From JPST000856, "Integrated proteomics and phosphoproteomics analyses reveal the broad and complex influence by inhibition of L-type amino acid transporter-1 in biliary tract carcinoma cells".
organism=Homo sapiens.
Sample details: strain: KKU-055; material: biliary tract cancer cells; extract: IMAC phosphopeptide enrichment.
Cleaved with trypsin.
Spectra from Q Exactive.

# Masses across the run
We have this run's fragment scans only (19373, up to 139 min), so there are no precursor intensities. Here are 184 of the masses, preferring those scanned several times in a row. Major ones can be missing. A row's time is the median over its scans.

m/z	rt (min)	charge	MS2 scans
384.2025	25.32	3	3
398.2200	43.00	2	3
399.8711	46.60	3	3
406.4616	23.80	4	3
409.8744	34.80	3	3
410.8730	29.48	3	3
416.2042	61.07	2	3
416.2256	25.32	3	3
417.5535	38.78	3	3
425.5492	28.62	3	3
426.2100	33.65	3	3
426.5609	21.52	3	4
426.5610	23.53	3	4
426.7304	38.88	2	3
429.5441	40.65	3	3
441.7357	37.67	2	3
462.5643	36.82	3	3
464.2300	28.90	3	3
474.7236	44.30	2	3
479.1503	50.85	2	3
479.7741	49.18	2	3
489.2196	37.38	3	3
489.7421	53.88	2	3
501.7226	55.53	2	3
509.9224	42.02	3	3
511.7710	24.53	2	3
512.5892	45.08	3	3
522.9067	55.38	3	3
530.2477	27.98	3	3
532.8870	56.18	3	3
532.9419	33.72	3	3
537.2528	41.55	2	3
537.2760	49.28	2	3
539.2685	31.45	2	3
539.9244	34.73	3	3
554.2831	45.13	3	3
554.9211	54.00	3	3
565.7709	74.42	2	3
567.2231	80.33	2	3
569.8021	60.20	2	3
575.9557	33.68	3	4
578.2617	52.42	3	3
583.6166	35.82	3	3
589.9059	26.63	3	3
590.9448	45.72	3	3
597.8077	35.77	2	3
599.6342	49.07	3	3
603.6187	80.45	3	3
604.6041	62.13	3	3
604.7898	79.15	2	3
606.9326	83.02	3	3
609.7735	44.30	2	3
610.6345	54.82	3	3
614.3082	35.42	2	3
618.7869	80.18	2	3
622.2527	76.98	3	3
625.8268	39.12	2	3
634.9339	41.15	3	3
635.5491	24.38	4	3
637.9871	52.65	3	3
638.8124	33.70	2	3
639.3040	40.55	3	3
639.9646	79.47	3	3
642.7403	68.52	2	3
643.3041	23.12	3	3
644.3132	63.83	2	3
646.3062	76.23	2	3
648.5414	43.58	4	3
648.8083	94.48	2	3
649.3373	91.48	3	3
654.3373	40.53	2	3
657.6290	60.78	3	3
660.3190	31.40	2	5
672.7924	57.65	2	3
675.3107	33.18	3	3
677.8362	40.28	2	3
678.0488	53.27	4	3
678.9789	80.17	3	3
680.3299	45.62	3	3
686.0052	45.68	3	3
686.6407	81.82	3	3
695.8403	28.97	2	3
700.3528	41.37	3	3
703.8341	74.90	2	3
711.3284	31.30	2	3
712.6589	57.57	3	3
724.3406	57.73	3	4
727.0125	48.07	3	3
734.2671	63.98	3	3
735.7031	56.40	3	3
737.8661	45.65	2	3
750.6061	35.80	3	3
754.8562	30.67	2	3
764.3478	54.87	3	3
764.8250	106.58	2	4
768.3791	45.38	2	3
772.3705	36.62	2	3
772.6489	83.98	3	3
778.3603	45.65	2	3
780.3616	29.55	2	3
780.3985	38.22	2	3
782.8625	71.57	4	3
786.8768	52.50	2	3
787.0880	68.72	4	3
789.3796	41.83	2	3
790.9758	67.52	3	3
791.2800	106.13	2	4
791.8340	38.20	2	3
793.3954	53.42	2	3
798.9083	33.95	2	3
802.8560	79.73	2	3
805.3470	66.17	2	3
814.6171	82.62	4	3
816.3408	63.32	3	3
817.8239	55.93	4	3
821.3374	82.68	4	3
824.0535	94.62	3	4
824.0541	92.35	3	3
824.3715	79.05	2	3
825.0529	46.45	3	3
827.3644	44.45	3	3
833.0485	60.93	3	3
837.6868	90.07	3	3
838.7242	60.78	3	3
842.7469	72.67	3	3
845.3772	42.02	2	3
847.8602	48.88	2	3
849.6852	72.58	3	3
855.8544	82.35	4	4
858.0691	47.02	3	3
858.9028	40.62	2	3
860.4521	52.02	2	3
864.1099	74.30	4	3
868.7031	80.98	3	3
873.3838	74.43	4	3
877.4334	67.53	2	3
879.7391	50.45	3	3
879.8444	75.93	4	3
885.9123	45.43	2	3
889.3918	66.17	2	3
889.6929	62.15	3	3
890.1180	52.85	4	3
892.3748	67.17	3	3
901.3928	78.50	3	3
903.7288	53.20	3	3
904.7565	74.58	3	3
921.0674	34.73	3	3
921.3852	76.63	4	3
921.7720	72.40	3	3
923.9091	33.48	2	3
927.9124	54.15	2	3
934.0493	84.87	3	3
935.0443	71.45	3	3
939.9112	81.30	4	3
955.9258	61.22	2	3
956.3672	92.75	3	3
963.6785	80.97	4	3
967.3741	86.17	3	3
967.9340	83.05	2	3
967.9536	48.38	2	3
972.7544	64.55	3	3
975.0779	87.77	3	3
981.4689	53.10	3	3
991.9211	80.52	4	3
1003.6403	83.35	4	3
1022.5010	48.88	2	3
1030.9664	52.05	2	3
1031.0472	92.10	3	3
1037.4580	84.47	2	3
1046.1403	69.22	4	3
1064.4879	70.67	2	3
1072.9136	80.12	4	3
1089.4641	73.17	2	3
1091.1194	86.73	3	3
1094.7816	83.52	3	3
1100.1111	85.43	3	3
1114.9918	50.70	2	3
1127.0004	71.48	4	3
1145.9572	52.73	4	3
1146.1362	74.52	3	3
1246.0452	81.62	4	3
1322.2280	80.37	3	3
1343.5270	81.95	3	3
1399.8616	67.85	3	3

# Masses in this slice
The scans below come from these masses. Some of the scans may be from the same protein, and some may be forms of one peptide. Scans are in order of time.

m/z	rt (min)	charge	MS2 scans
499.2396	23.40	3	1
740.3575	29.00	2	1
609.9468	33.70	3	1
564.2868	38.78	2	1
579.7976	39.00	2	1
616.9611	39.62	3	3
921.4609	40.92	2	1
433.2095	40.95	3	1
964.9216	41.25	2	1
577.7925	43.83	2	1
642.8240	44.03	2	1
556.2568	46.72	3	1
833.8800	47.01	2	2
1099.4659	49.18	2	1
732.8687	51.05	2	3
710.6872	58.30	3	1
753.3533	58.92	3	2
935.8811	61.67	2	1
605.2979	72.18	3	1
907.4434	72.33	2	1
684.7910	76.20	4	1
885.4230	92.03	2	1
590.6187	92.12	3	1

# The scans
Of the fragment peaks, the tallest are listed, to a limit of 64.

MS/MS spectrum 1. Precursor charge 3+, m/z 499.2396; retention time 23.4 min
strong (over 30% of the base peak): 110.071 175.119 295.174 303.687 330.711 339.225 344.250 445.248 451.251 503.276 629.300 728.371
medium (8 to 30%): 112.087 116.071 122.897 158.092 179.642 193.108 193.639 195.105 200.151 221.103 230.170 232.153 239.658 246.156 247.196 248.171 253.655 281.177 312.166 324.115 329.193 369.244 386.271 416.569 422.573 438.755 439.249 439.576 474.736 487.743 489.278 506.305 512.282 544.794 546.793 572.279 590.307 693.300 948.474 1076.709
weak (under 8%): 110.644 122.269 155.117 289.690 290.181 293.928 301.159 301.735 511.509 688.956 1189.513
What each peak is: immonium H at 110.071, immonium R-NH3 at 112.087, y1-NH3 at 158.092, y1 at 175.119, b1 2+ at 193.639, cleaved tag at 230.170, y2 at 246.156, b2-NH3 2+ at 253.655, b3-H3PO4 2+ at 303.687, y3-CH4SO at 329.193, b1 at 386.271, b7-H3PO4 2+ at 438.755, b7 2+ at 487.743, b8-H3PO4 2+ at 503.276, b2-NH3 at 506.305, y6-CH4SO at 572.279, y7-CH4SO at 629.300, y7 at 693.300, y8-CH4SO at 728.371
Peptide: [TMT6plex]-RHT[Phospho]VGGGEM[Oxidation]AR, 99%
Protein: Proline-rich protein 14 (PRR14, Q9BWN1)

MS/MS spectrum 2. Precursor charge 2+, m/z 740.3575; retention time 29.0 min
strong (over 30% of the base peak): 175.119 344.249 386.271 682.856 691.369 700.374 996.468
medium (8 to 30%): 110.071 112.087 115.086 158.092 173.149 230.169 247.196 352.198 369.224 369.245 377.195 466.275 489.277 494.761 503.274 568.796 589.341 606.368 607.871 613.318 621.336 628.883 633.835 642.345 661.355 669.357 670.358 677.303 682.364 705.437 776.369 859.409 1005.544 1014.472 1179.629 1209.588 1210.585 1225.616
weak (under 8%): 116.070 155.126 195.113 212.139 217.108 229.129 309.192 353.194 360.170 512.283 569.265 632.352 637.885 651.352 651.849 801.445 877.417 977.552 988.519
Against scan 1, this peptide measures about 16.00 Da lighter. Shared peaks include scan 1's b1 and y1. Moved by the same mass: that scan's y7 to 677.303.
What each peak is: immonium H at 110.071, immonium R-NH3 at 112.087, y1-NH3 at 158.092, y1 at 175.119, y2-NH3 at 229.129, cleaved tag at 230.169, y3-NH3 at 360.170, y3 at 377.195, b1 at 386.271, b8-H3PO4 2+ at 503.274, b9-H3PO4 2+ at 568.796, b3-H3PO4 at 606.368, y7 at 677.303, prec-H3PO4 2+ at 691.369, b4-H3PO4 at 705.437, y8 at 776.369, y9-H3PO4 at 859.409, y10-H3PO4 at 996.468, b8-H3PO4 at 1005.544
Peptide: [TMT6plex]-RHT[Phospho]VGGGEMAR, 99%
Protein: Proline-rich protein 14 (PRR14, Q9BWN1)

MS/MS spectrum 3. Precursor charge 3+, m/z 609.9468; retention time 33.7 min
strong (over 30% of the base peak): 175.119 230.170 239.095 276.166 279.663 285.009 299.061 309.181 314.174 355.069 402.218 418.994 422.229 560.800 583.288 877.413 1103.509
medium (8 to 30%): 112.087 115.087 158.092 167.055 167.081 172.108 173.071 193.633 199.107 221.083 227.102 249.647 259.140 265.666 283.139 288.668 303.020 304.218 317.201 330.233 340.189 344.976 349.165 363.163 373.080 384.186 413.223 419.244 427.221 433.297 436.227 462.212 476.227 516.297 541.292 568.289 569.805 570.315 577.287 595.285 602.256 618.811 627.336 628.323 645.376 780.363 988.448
What each peak is: none
Peptide: no reliable match

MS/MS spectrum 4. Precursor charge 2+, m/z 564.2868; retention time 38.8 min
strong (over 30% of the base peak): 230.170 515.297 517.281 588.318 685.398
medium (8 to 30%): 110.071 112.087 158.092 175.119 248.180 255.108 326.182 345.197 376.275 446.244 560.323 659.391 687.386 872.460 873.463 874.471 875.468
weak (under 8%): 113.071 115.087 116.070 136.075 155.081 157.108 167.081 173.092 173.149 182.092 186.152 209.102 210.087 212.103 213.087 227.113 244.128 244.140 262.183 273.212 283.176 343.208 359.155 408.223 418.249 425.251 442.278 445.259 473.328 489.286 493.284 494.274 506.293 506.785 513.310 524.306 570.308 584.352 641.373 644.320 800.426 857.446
What each peak is: immonium R-NH3 at 112.087, internal TA-H2O at 155.081, y1-H2O at 157.108, y1-NH3 at 158.092, internal TA at 173.092, y1 at 175.119, cleaved tag at 230.170, internal TAA at 244.128, y2-H3PO4 at 244.140, y3-H3PO4 at 343.208, b1 at 345.197, a2 at 418.249, y4-H3PO4 at 442.278, b2 at 446.244, a3 at 489.286, y5-H3PO4 at 513.310, prec-H3PO4 2+ at 515.297, b3 at 517.281, a4 at 560.323, b4-H2O at 570.308, y6-H3PO4 at 584.352, b4 at 588.318, a5 at 659.391, y7-H3PO4 at 685.398, b5 at 687.386
Peptide: [TMT6plex]-DTAAVVS[Phospho]R, 99%
Protein: Rab11 family-interacting protein 1 (RAB11FIP1, Q6WKZ4)

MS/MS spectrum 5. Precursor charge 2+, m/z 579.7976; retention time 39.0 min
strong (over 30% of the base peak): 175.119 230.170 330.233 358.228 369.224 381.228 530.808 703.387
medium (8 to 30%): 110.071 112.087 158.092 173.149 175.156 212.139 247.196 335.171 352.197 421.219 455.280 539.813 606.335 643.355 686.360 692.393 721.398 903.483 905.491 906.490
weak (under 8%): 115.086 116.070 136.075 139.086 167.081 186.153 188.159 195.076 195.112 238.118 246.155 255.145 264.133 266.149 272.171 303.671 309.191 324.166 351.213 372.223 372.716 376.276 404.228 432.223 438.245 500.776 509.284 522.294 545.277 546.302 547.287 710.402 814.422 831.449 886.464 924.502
What each peak is: immonium R-NH3 at 112.087, y1-NH3 at 158.092, y1 at 175.119, internal PP at 195.112, cleaved tag at 230.170, y2-NH3 at 255.145, internal PPA at 266.149, y2 at 272.171, y6-H3PO4 2+ at 303.671, a1 at 330.233, y3-H2O at 351.213, y3-NH3 at 352.197, b1 at 358.228, y3 at 369.224, y4-H3PO4 at 438.245, b2 at 455.280, y5-H3PO4 at 509.284, prec-H3PO4 2+ at 530.808, b5-H3PO4 at 692.393, y7-H3PO4 at 703.387
Peptide: [TMT6plex]-QPPAS[Phospho]PPR, 99%
Protein: Proline-rich protein 14 (PRR14, Q9BWN1)

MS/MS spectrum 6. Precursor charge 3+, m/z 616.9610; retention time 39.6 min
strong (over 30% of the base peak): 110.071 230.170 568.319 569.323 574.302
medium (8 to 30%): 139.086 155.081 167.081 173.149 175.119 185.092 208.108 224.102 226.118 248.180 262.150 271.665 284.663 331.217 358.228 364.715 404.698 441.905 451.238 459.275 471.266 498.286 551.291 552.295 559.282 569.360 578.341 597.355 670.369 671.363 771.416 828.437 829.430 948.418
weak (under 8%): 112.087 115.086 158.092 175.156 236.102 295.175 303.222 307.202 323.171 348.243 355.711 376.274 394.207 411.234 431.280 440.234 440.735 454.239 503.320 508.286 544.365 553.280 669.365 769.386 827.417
What each peak is: immonium R-NH3 at 112.087, y1-NH3 at 158.092, y1 at 175.119, cleaved tag at 230.170, y5 2+ at 284.663, a1 at 303.222, internal PPQ at 323.171, b1 at 331.217, internal PPQA at 394.207, a2 at 431.280, y4-NH3 at 454.239, b2 at 459.275, y4 at 471.266, y5-NH3 at 551.291, y5 at 568.319, b3 at 574.302, y6 at 669.365
Peptide: [TMT6plex]-TQDPSS[Phospho]PGTTPPQAR, 75% / [TMT6plex]-TQDPS[Phospho]SPGTTPPQAR, 15% / [TMT6plex]-TQDPSSPGT[Phospho]TPPQAR, 5%
Protein: Chromatin assembly factor 1 subunit B (CHAF1B, Q13112)

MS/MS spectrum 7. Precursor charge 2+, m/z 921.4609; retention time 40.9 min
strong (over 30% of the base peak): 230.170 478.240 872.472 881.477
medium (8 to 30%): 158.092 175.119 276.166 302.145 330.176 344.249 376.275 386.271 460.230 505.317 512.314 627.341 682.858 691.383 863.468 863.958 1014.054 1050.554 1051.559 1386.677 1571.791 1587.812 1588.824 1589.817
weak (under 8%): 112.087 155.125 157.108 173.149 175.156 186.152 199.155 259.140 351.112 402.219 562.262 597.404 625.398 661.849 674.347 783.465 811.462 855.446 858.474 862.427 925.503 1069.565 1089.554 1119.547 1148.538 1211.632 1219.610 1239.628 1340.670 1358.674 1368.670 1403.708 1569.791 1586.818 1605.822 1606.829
What each peak is: immonium R-NH3 at 112.087, cleaved tag at 230.170, y1 at 376.275, b1 at 386.271, y2 at 505.317, b3-H3PO4 at 512.314, b4-H3PO4 at 625.398, y4 at 691.383, b6-H3PO4 at 811.462, prec-H3PO4 2+ at 872.472, b7-H3PO4 at 925.503, y8 at 1119.547, b10-H3PO4 at 1239.628, y11-H3PO4 at 1358.674, b11-H3PO4 at 1368.670
Peptide: [TMT6plex]-RGS[Phospho]IGENQGEEK[TMT6plex], 99%
Protein: a variant or close relative of Caldesmon (CALD1, Q05682)

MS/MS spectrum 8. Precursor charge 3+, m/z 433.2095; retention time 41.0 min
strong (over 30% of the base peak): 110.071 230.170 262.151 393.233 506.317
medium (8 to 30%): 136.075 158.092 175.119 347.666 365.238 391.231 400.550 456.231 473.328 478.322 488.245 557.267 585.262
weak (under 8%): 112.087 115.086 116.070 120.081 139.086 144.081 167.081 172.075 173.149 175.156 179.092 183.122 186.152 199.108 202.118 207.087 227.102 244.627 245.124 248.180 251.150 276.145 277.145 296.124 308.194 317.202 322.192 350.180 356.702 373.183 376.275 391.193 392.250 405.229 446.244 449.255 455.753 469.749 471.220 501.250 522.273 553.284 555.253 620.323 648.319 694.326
What each peak is: immonium H at 110.071, immonium R-NH3 at 112.087, immonium Y at 136.075, y1-NH3 at 158.092, y1 at 175.119, internal PE-CO at 199.108, internal PE at 227.102, cleaved tag at 230.170, y4 2+ at 244.627, y2-NH3 at 245.124, internal LH at 251.150, y2 at 262.151, b3 2+ at 322.192, y6-H3PO4 2+ at 347.666, b4-H3PO4 2+ at 356.702, a1 at 365.238, y3-H2O at 373.183, y3 at 391.193, b1 at 393.233, prec-H3PO4 3+ at 400.550, b5-H3PO4 2+ at 405.229, b6-H3PO4 2+ at 469.749, y4-NH3 at 471.220, a2 at 478.322, y4 at 488.245, b2 at 506.317, y5-H3PO4 at 557.267, y6-H3PO4 at 694.326
Peptide: [TMT6plex]-YLHS[Phospho]PESR, 99%
Protein: Histone acetyltransferase KAT6B (KAT6B, Q8WYB5)

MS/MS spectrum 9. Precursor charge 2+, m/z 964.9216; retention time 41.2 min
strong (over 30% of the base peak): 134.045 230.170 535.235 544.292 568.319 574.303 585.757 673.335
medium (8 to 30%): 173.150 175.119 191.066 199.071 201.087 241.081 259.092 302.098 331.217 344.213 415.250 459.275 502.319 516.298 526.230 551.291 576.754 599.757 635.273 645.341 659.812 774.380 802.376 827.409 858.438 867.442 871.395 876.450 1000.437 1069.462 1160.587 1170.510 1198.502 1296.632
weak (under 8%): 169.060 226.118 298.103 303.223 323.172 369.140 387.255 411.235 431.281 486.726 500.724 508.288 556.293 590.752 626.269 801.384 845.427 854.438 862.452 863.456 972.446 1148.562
What each peak is: y1 at 175.119, cleaved tag at 230.170, a1 at 303.223, internal PPQ at 323.172, b1 at 331.217, a2 at 431.281, b2 at 459.275, y5-NH3 at 551.291, b3-H2O at 556.293, y5 at 568.319, b3 at 574.303, b6-H3PO4 at 827.409
Peptide: [TMT6plex]-TQDPSS[Phospho]PGTT[Phospho]PPQAR, 40% / [TMT6plex]-TQDPSSPGT[Phospho]T[Phospho]PPQAR, 20% / [TMT6plex]-TQDPS[Phospho]SPGTT[Phospho]PPQAR, 15% / [TMT6plex]-TQDPSS[Phospho]PGT[Phospho]TPPQAR, 10%
Protein: Chromatin assembly factor 1 subunit B (CHAF1B, Q13112)

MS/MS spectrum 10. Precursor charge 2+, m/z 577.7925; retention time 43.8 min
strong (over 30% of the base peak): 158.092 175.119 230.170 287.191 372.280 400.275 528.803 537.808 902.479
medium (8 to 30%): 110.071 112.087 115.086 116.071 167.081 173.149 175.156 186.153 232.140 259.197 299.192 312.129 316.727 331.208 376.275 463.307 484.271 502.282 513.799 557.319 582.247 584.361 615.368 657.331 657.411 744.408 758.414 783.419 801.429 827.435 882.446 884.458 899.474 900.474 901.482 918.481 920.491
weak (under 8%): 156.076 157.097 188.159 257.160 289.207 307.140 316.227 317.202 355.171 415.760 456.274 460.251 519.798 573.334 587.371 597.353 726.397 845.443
What each peak is: immonium R-NH3 at 112.087, y1-NH3 at 158.092, y1 at 175.119, cleaved tag at 230.170, y2-NH3 at 257.160, y3 at 331.208, y4 at 460.251, b3-H3PO4 at 484.271, prec-H3PO4 2+ at 528.803, y5 at 573.334, b3 at 582.247, b4-H3PO4 at 597.353, b5-H3PO4 at 726.397, y7 at 758.414, b6-H3PO4 at 783.419
Peptide: [TMT6plex]-S[Phospho]GQIEGVR, 99%
Protein: PH-interacting protein (PHIP, Q8WWQ0)

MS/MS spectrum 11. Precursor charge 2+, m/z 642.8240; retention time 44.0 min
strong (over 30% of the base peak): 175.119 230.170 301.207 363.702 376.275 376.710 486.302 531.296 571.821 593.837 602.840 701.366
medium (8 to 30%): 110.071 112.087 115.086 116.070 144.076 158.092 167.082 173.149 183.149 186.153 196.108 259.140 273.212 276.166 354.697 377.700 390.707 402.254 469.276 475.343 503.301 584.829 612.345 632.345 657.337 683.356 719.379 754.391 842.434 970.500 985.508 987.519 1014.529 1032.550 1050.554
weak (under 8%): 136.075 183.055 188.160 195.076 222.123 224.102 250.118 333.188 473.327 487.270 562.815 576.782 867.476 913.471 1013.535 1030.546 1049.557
What each peak is: immonium R-NH3 at 112.087, y1-NH3 at 158.092, y1 at 175.119, cleaved tag at 230.170, y2-NH3 at 259.140, a1 at 273.212, y2 at 276.166, b1 at 301.207, b2 at 402.254, y4-NH3 at 469.276, y4 at 486.302, a3 at 503.301, b3 at 531.296, prec-H3PO4 2+ at 593.837, b4 at 632.345, b5-H3PO4 at 701.366
Peptide: [TMT6plex]-ATETS[Phospho]PLTR, 99%
Protein: Kinesin-like protein KIF21B (KIF21B, O75037)

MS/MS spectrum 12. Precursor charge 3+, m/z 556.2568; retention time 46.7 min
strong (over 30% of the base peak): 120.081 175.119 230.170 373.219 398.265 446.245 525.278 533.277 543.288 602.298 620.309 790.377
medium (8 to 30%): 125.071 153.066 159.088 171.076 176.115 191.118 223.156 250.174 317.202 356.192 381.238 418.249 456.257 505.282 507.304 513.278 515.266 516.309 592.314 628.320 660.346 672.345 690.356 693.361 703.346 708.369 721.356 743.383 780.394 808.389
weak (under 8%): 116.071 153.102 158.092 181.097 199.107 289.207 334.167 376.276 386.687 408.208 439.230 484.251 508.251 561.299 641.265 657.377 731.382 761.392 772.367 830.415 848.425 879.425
What each peak is: immonium F at 120.081, y1-NH3 at 158.092, y1 at 175.119, internal PT-H2O at 181.097, internal PT at 199.107, cleaved tag at 230.170, a1 at 289.207, b1 at 317.202, y3-NH3 at 356.192, y3 at 373.219, a2 at 418.249, b2 at 446.245, y4-H3PO4 at 456.257, a3 at 505.282, b3-H2O at 515.266, b3 at 533.277, y5-H3PO4 at 543.288, a4 at 592.314, b4-H2O at 602.298, b4 at 620.309, y5 at 641.265, y6-H3PO4 at 690.356, a5 at 693.361, b5-H2O at 703.346, b5 at 721.356, y7-H3PO4 at 761.392, a6 at 780.394, b6-H2O at 790.377, b6 at 808.389, y8-H3PO4 at 848.425, b7 at 879.425
Peptide: [TMT6plex]-SESSTSAFST[Phospho]PTR, 95% / [TMT6plex]-SESSTSAFS[Phospho]TPTR, 5%
Protein: PH-interacting protein (PHIP, Q8WWQ0)

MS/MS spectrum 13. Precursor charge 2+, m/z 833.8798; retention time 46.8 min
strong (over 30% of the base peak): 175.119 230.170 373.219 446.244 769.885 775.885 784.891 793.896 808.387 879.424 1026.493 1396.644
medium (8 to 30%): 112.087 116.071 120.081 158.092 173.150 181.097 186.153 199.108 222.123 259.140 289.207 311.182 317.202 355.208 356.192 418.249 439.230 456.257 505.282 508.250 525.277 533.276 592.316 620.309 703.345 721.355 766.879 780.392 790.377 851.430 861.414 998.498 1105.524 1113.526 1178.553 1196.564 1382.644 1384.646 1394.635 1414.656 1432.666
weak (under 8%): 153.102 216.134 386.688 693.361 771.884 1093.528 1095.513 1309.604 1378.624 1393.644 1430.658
The same neutral mass as scan 12, at another charge and at about the same time. The peaks in common include that scan's b2, b3, b4, b5, b6, b7, y1 and y3.
What each peak is: immonium R-NH3 at 112.087, immonium F at 120.081, y1-NH3 at 158.092, y1 at 175.119, internal PT-H2O at 181.097, internal PT at 199.108, cleaved tag at 230.170, y2-NH3 at 259.140, a1 at 289.207, b1 at 317.202, y3-H2O at 355.208, y3-NH3 at 356.192, y3 at 373.219, a2 at 418.249, b2 at 446.244, y4-H3PO4 at 456.257, a3 at 505.282, b3 at 533.276, a4 at 592.316, b4 at 620.309, a5 at 693.361, b5-H2O at 703.345, b5 at 721.355, a6 at 780.392, prec-H3PO4 2+ at 784.891, b6-H2O at 790.377, b6 at 808.387, a7 at 851.430, b7-H2O at 861.414, b7 at 879.424, a8 at 998.498, b8 at 1026.493, b9-H2O at 1095.513, b9 at 1113.526, b10-H3PO4 at 1196.564
Peptide: [TMT6plex]-SESSTSAFST[Phospho]PTR, 98%
Protein: PH-interacting protein (PHIP, Q8WWQ0)

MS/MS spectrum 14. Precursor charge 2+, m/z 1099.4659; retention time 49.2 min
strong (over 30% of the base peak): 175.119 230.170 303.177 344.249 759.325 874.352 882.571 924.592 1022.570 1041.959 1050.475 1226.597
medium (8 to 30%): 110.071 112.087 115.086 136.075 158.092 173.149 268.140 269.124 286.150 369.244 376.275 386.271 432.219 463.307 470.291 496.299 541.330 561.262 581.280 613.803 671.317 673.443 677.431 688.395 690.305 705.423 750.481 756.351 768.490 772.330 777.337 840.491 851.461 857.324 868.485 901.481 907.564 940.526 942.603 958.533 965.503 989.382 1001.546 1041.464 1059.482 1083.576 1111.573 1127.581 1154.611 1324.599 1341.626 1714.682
What each peak is: immonium R-NH3 at 112.087, immonium Y at 136.075, y1-NH3 at 158.092, y1 at 175.119, cleaved tag at 230.170, y2-NH3 at 286.150, y2 at 303.177, b1 at 386.271, y3 at 432.219, b2-NH3 at 470.291, b3-NH3 at 541.330, y4 at 561.262, b8 2+ at 613.803, b9 2+ at 671.317, a4 at 677.431, b4-NH3 at 688.395, y5 at 690.305, b4 at 705.423, y6-H3PO4 at 759.325, a5 at 840.491, b5-NH3 at 851.461, b5 at 868.485, y7-H3PO4 at 874.352, b6-NH3 at 965.503, y8-H3PO4 at 989.382, prec-H3PO4 2+ at 1050.475, a7 at 1083.576, b7 at 1111.573, b8 at 1226.597, b9-NH3 at 1324.599, b9 at 1341.626, y14-H3PO4 at 1714.682
Peptide: [TMT6plex]-RTAFYNEDDS[Phospho]EEEQR, 99%
Protein: PH-interacting protein (PHIP, Q8WWQ0)

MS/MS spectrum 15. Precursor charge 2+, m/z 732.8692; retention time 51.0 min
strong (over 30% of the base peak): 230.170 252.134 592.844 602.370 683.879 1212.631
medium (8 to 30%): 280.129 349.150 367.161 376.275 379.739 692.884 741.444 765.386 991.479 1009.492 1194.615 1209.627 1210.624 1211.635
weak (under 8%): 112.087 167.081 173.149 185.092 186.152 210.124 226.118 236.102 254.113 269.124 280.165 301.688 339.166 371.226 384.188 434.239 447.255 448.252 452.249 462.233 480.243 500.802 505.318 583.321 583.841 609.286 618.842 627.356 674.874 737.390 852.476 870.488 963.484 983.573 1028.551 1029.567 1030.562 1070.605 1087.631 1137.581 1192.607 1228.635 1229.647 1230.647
What each peak is: immonium R-NH3 at 112.087, internal PS-H2O at 167.081, internal PS at 185.092, cleaved tag at 230.170, b3-H3PO4 at 280.129, b4-H3PO4 at 367.161, y1 at 376.275, b5-H3PO4 at 480.243, y6 2+ at 500.802, y2 at 505.318, internal PSLER at 583.321, y8-H2O 2+ at 583.841, y8 2+ at 592.844, y3 at 602.370, b6-H3PO4 at 609.286, y9-H3PO4 2+ at 627.356, prec-H3PO4 2+ at 683.879, y4-NH3 at 741.444, b7-H3PO4 at 765.386, y5-NH3 at 870.488, y6-NH3 at 983.573, b9-H3PO4 at 991.479, y7-NH3 at 1070.605, y7 at 1087.631
Peptide: [Acetyl]-AS[Phospho]PSLERPEK[TMT6plex], 98%
Protein: KRR1 small subunit processome component homolog (KRR1, Q13601)

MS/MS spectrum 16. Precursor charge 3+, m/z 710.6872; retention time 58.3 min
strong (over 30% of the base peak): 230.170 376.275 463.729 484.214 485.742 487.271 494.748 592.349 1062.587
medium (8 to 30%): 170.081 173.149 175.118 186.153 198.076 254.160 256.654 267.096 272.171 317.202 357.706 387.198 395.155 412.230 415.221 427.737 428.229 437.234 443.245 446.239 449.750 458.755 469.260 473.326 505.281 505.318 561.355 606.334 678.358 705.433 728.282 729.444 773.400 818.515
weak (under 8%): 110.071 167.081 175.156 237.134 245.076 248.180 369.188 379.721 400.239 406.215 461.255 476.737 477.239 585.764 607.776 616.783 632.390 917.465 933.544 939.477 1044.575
What each peak is: cleaved tag at 230.170, b1 at 317.202, internal PRD at 369.188, y1 at 376.275, b2-H2O at 400.239, b6-H3PO4 2+ at 428.229, internal PRDD at 484.214, b7-H3PO4 2+ at 485.742, b3-H3PO4 at 487.271, y2 at 505.318, y3 at 592.349, b9-H3PO4 2+ at 607.776, y4 at 705.433, internal PRDDED at 728.282, y11 2+ at 773.400, y5 at 818.515, y6 at 933.544, y7-H2O at 1044.575, y7 at 1062.587
Peptide: [TMT6plex]-STS[Phospho]PRDDEDIISEK[TMT6plex], 95%
Protein: NEDD4-binding protein 2 (N4BP2, Q86UW6)

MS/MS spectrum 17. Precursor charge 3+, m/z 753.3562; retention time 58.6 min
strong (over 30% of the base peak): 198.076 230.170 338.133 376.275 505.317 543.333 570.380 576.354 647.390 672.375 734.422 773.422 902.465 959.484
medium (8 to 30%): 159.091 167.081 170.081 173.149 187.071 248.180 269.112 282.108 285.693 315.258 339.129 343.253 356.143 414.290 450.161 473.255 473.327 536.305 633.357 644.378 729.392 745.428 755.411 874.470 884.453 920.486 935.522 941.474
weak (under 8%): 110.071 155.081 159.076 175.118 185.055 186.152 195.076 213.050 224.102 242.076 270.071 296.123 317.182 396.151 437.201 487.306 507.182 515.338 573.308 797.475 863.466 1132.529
What each peak is: internal GP at 155.081, internal SA at 159.076, internal EG at 187.071, cleaved tag at 230.170, a1 at 315.258, b1 at 343.253, y1 at 376.275, b2 at 414.290, y2-H2O at 487.306, y2 at 505.317, a3 at 515.338, b3 at 543.333, y3 at 576.354, a4 at 644.378, y4 at 647.390, b4 at 672.375, y5 at 734.422, a5 at 745.428, b5-H2O at 755.411, b5 at 773.422, y6 at 863.466, a6 at 874.470, b6-H2O at 884.453, b6 at 902.465, y7 at 920.486, b7-H2O at 941.474, b7 at 959.484
Peptide: [TMT6plex]-LAEETEGPS[Phospho]DGESAAEK[TMT6plex], 99%
Protein: Ras-responsive element-binding protein 1 (RREB1, Q92766)

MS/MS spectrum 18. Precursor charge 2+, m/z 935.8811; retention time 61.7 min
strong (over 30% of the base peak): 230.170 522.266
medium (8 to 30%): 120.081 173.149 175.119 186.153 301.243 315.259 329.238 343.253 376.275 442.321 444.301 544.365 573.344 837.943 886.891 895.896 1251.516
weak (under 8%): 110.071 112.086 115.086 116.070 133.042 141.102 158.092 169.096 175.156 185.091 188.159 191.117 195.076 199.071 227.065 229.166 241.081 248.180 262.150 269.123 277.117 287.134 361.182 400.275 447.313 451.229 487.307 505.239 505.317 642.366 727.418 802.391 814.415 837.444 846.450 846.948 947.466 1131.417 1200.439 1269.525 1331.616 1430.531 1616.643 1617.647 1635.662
What each peak is: immonium R-NH3 at 112.086, immonium F at 120.081, immonium C(cam) at 133.042, y1-NH3 at 158.092, y1 at 175.119, cleaved tag at 230.170, y2-NH3 at 287.134, a1 at 315.259, b1 at 343.253, b2 at 444.301, y3 at 451.229, y4-NH3 at 505.239, y4 at 522.266, b3 at 573.344, b4-H3PO4 at 642.366, b5-H3PO4 at 802.391, prec-H3PO4 2+ at 886.891, y9 at 1131.417, y10-H3PO4 at 1200.439, b9-H3PO4 at 1251.516, y12-H3PO4 at 1430.531
Peptide: [TMT6plex]-LTES[Phospho]C[Carbamidomethyl]C[Carbamidomethyl]SSDAFER, 98%
Protein: TATA element modulatory factor (TMF1, P82094)

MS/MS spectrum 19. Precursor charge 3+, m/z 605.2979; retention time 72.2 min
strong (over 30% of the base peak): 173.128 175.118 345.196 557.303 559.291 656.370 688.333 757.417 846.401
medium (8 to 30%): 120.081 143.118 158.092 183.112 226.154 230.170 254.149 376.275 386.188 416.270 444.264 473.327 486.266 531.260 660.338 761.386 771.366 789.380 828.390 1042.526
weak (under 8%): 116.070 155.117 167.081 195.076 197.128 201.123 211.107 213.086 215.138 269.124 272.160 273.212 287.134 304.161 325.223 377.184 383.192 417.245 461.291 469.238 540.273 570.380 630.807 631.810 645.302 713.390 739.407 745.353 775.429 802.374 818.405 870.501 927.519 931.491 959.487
What each peak is: y1-NH3 at 158.092, internal TV-CO at 173.128, y1 at 175.118, internal TV-H2O at 183.112, internal IT-H2O at 197.128, internal TV at 201.123, internal IT at 215.138, cleaved tag at 230.170, internal TGI-H2O at 254.149, internal TGI at 272.160, y2-NH3 at 287.134, y2 at 304.161, b1 at 345.196, a2 at 416.270, y3 at 417.245, b2 at 444.264, y4-H3PO4 at 486.266, y5-H3PO4 at 557.303, b3 at 559.291, y6-H3PO4 at 656.370, a4 at 660.338, b4 at 688.333, y7-H3PO4 at 757.417, a5 at 761.386, b5-H2O at 771.366, b5 at 789.380, a6 at 818.405, b6-H2O at 828.390, b6 at 846.401, y8-H3PO4 at 870.501, y9-H3PO4 at 927.519, a7 at 931.491, b7 at 959.487, b8-H2O at 1042.526
Peptide: [TMT6plex]-DVDETGITVAS[Phospho]LER, 99%
Protein: Zinc finger CCCH domain-containing protein 15 (ZC3H15, Q8WU90)

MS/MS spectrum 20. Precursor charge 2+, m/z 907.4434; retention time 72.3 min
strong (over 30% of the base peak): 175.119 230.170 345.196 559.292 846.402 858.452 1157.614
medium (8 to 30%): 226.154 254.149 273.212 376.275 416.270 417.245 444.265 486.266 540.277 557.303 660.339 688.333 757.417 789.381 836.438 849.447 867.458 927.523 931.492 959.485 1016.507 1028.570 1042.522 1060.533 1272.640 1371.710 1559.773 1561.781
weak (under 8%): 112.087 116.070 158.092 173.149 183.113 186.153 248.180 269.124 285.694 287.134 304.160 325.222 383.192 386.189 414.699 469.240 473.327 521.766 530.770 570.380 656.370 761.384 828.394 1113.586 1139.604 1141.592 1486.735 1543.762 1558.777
Same neutral mass as scan 19, in a different charge state and at about the same time. Shared peaks include scan 19's b3, b4, b5, b6, b7, y1, y2 and y3.
What each peak is: immonium R-NH3 at 112.087, y1-NH3 at 158.092, y1 at 175.119, cleaved tag at 230.170, y2-NH3 at 287.134, y2 at 304.160, b1 at 345.196, a2 at 416.270, y3 at 417.245, b2 at 444.265, y4-H3PO4 at 486.266, y5-H3PO4 at 557.303, b3 at 559.292, y6-H3PO4 at 656.370, a4 at 660.339, b4 at 688.333, y7-H3PO4 at 757.417, a5 at 761.384, b5 at 789.381, b6-H2O at 828.394, b6 at 846.402, prec-H3PO4 2+ at 858.452, y9-H3PO4 at 927.523, a7 at 931.492, b7 at 959.485, y10-H3PO4 at 1028.570, b8-H2O at 1042.522, b8 at 1060.533, b9-H2O at 1141.592, y11-H3PO4 at 1157.614, y12-H3PO4 at 1272.640, y13-H3PO4 at 1371.710
Peptide: [TMT6plex]-DVDETGITVAS[Phospho]LER, 99%
Protein: Zinc finger CCCH domain-containing protein 15 (ZC3H15, Q8WU90)

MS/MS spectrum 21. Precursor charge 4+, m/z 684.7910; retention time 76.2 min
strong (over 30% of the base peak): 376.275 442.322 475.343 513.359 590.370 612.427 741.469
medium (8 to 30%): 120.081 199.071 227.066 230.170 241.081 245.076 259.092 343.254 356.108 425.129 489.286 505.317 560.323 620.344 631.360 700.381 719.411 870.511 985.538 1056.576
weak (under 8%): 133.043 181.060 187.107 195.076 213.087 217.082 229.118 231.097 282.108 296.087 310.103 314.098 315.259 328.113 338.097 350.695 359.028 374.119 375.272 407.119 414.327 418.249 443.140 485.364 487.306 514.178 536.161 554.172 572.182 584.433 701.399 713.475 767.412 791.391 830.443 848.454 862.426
What each peak is: immonium F at 120.081, immonium C(cam) at 133.043, cleaved tag at 230.170, y1 at 376.275, b2 at 418.249, y2-H2O at 487.306, b3 at 489.286, y2 at 505.317, b4 at 560.323, y3 at 620.344, b5 at 631.360, y4 at 767.412, b6 at 791.391, b7 at 862.426
Peptide: [TMT6plex]-TSAAAC[Carbamidomethyl]AVT[Phospho]DLS[Phospho]DDSDFDEK[TMT6plex], 45% / [TMT6plex]-TSAAAC[Carbamidomethyl]AVT[Phospho]DLSDDS[Phospho]DFDEK[TMT6plex], 25% / [TMT6plex]-TSAAAC[Carbamidomethyl]AVTDLS[Phospho]DDS[Phospho]DFDEK[TMT6plex], 25%
Protein: Something about silencing protein 10 (UTP3, Q9NQZ2)

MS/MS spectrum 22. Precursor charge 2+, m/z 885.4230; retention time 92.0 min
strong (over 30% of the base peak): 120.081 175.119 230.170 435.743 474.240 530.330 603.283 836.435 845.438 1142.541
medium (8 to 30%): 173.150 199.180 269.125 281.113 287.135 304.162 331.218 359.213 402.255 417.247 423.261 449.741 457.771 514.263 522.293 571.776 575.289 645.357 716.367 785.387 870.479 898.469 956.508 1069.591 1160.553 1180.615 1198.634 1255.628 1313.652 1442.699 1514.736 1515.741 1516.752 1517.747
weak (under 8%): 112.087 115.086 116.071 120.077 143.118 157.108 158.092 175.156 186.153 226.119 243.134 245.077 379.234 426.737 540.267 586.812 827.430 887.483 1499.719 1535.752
What each peak is: immonium R-NH3 at 112.087, y1-H2O at 157.108, y1-NH3 at 158.092, y1 at 175.119, cleaved tag at 230.170, internal EI at 243.134, internal DE at 245.077, y2-NH3 at 287.135, y2 at 304.162, a1 at 331.218, b1 at 359.213, y3 at 417.247, b2 at 474.240, y4 at 530.330, a3 at 575.289, b3 at 603.283, y5 at 645.357, b4 at 716.367, b5-H3PO4 at 785.387, prec-H3PO4 2+ at 836.435, y7 at 887.483, b6-H3PO4 at 898.469, y8-H3PO4 at 956.508, y9-H3PO4 at 1069.591, b8-H3PO4 at 1142.541, y10-H3PO4 at 1198.634, b9-H3PO4 at 1255.628, y11-H3PO4 at 1313.652
Peptide: [TMT6plex]-EDEIS[Phospho]LEDLIER, 99%
Protein: Zinc finger CCCH domain-containing protein 15 (ZC3H15, Q8WU90)

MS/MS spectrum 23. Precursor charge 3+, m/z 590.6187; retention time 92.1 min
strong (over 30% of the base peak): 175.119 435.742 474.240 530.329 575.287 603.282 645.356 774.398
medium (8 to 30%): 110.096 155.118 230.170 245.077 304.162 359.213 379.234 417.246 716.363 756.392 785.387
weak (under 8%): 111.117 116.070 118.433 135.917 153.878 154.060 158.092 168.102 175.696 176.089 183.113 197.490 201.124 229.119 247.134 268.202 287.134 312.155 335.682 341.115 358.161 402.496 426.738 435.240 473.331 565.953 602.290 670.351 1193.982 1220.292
Same neutral mass as scan 22, at another charge and at about the same time. Shared peaks include that scan's b2, b3, b4, y1, y2, y3, y4 and y5.
What each peak is: y1-NH3 at 158.092, y1 at 175.119, internal DL-CO at 201.124, internal DL at 229.119, cleaved tag at 230.170, internal DE at 245.077, y2-NH3 at 287.134, y2 at 304.162, internal DEI at 358.161, b1 at 359.213, y3 at 417.246, y7-H2O 2+ at 435.240, b2 at 474.240, y4 at 530.329, a3 at 575.287, b3 at 603.282, y5 at 645.356, b4 at 716.363, y6-H2O at 756.392, y6 at 774.398, b5-H3PO4 at 785.387
Peptide: [TMT6plex]-EDEIS[Phospho]LEDLIER, 99%
Protein: Zinc finger CCCH domain-containing protein 15 (ZC3H15, Q8WU90)

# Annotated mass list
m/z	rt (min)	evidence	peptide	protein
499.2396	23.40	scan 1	[TMT6plex]-RHT[Phospho]VGGGEM[Oxidation]AR	PRR14
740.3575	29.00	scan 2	[TMT6plex]-RHT[Phospho]VGGGEMAR	PRR14
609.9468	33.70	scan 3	unknown	-
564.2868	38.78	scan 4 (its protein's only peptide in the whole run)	[TMT6plex]-DTAAVVS[Phospho]R	RAB11FIP1 (rests on one peptide)
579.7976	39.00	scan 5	[TMT6plex]-QPPAS[Phospho]PPR	PRR14
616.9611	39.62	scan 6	[TMT6plex]-TQDPSS[Phospho]PGTTPPQAR (site uncertain)	CHAF1B
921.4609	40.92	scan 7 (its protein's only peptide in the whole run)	[TMT6plex]-RGS[Phospho]IGENQGEEK[TMT6plex]	a variant or close relative of CALD1 (rests on one peptide)
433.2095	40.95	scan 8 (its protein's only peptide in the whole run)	[TMT6plex]-YLHS[Phospho]PESR	KAT6B (rests on one peptide)
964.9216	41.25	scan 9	[TMT6plex]-TQDPSS[Phospho]PGTT[Phospho]PPQAR (site uncertain)	CHAF1B
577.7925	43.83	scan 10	[TMT6plex]-S[Phospho]GQIEGVR	PHIP
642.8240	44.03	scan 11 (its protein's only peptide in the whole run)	[TMT6plex]-ATETS[Phospho]PLTR	KIF21B (rests on one peptide)
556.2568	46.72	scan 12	[TMT6plex]-SESSTSAFST[Phospho]PTR (site uncertain)	PHIP
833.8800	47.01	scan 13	[TMT6plex]-SESSTSAFST[Phospho]PTR	PHIP
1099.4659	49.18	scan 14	[TMT6plex]-RTAFYNEDDS[Phospho]EEEQR	PHIP
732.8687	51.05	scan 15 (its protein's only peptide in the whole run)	[Acetyl]-AS[Phospho]PSLERPEK[TMT6plex]	KRR1 (rests on one peptide)
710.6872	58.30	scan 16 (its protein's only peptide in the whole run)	[TMT6plex]-STS[Phospho]PRDDEDIISEK[TMT6plex]	N4BP2 (rests on one peptide)
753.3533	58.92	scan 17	[TMT6plex]-LAEETEGPS[Phospho]DGESAAEK[TMT6plex]	RREB1
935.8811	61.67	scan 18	[TMT6plex]-LTES[Phospho]C[Carbamidomethyl]C[Carbamidomethyl]SSDAFER	TMF1
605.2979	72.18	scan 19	[TMT6plex]-DVDETGITVAS[Phospho]LER	ZC3H15
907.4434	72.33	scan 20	[TMT6plex]-DVDETGITVAS[Phospho]LER	ZC3H15
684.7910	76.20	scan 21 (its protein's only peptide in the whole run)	[TMT6plex]-TSAAAC[Carbamidomethyl]AVT[Phospho]DLS[Phospho]DDSDFDEK[TMT6plex] (site uncertain)	UTP3 (rests on one peptide)
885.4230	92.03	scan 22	[TMT6plex]-EDEIS[Phospho]LEDLIER	ZC3H15
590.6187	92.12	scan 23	[TMT6plex]-EDEIS[Phospho]LEDLIER	ZC3H15

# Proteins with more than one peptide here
- Scans 1, 2 and 5: 2 peptides of Proline-rich protein 14 (PRR14, Q9BWN1). These scans cover residues 89-96 and 361-371 of its 585 residues.
- Scans 10, 12, 13 and 14: 3 peptides of PH-interacting protein (PHIP, Q8WWQ0). These scans cover residues 692-699, 1471-1483 and 1774-1788 of its 1821 residues.
- Scans 19, 20, 22 and 23: 2 peptides of Zinc finger CCCH domain-containing protein 15 (ZC3H15, Q8WU90). These scans cover residues 227-238 and 341-354 of its 426 residues.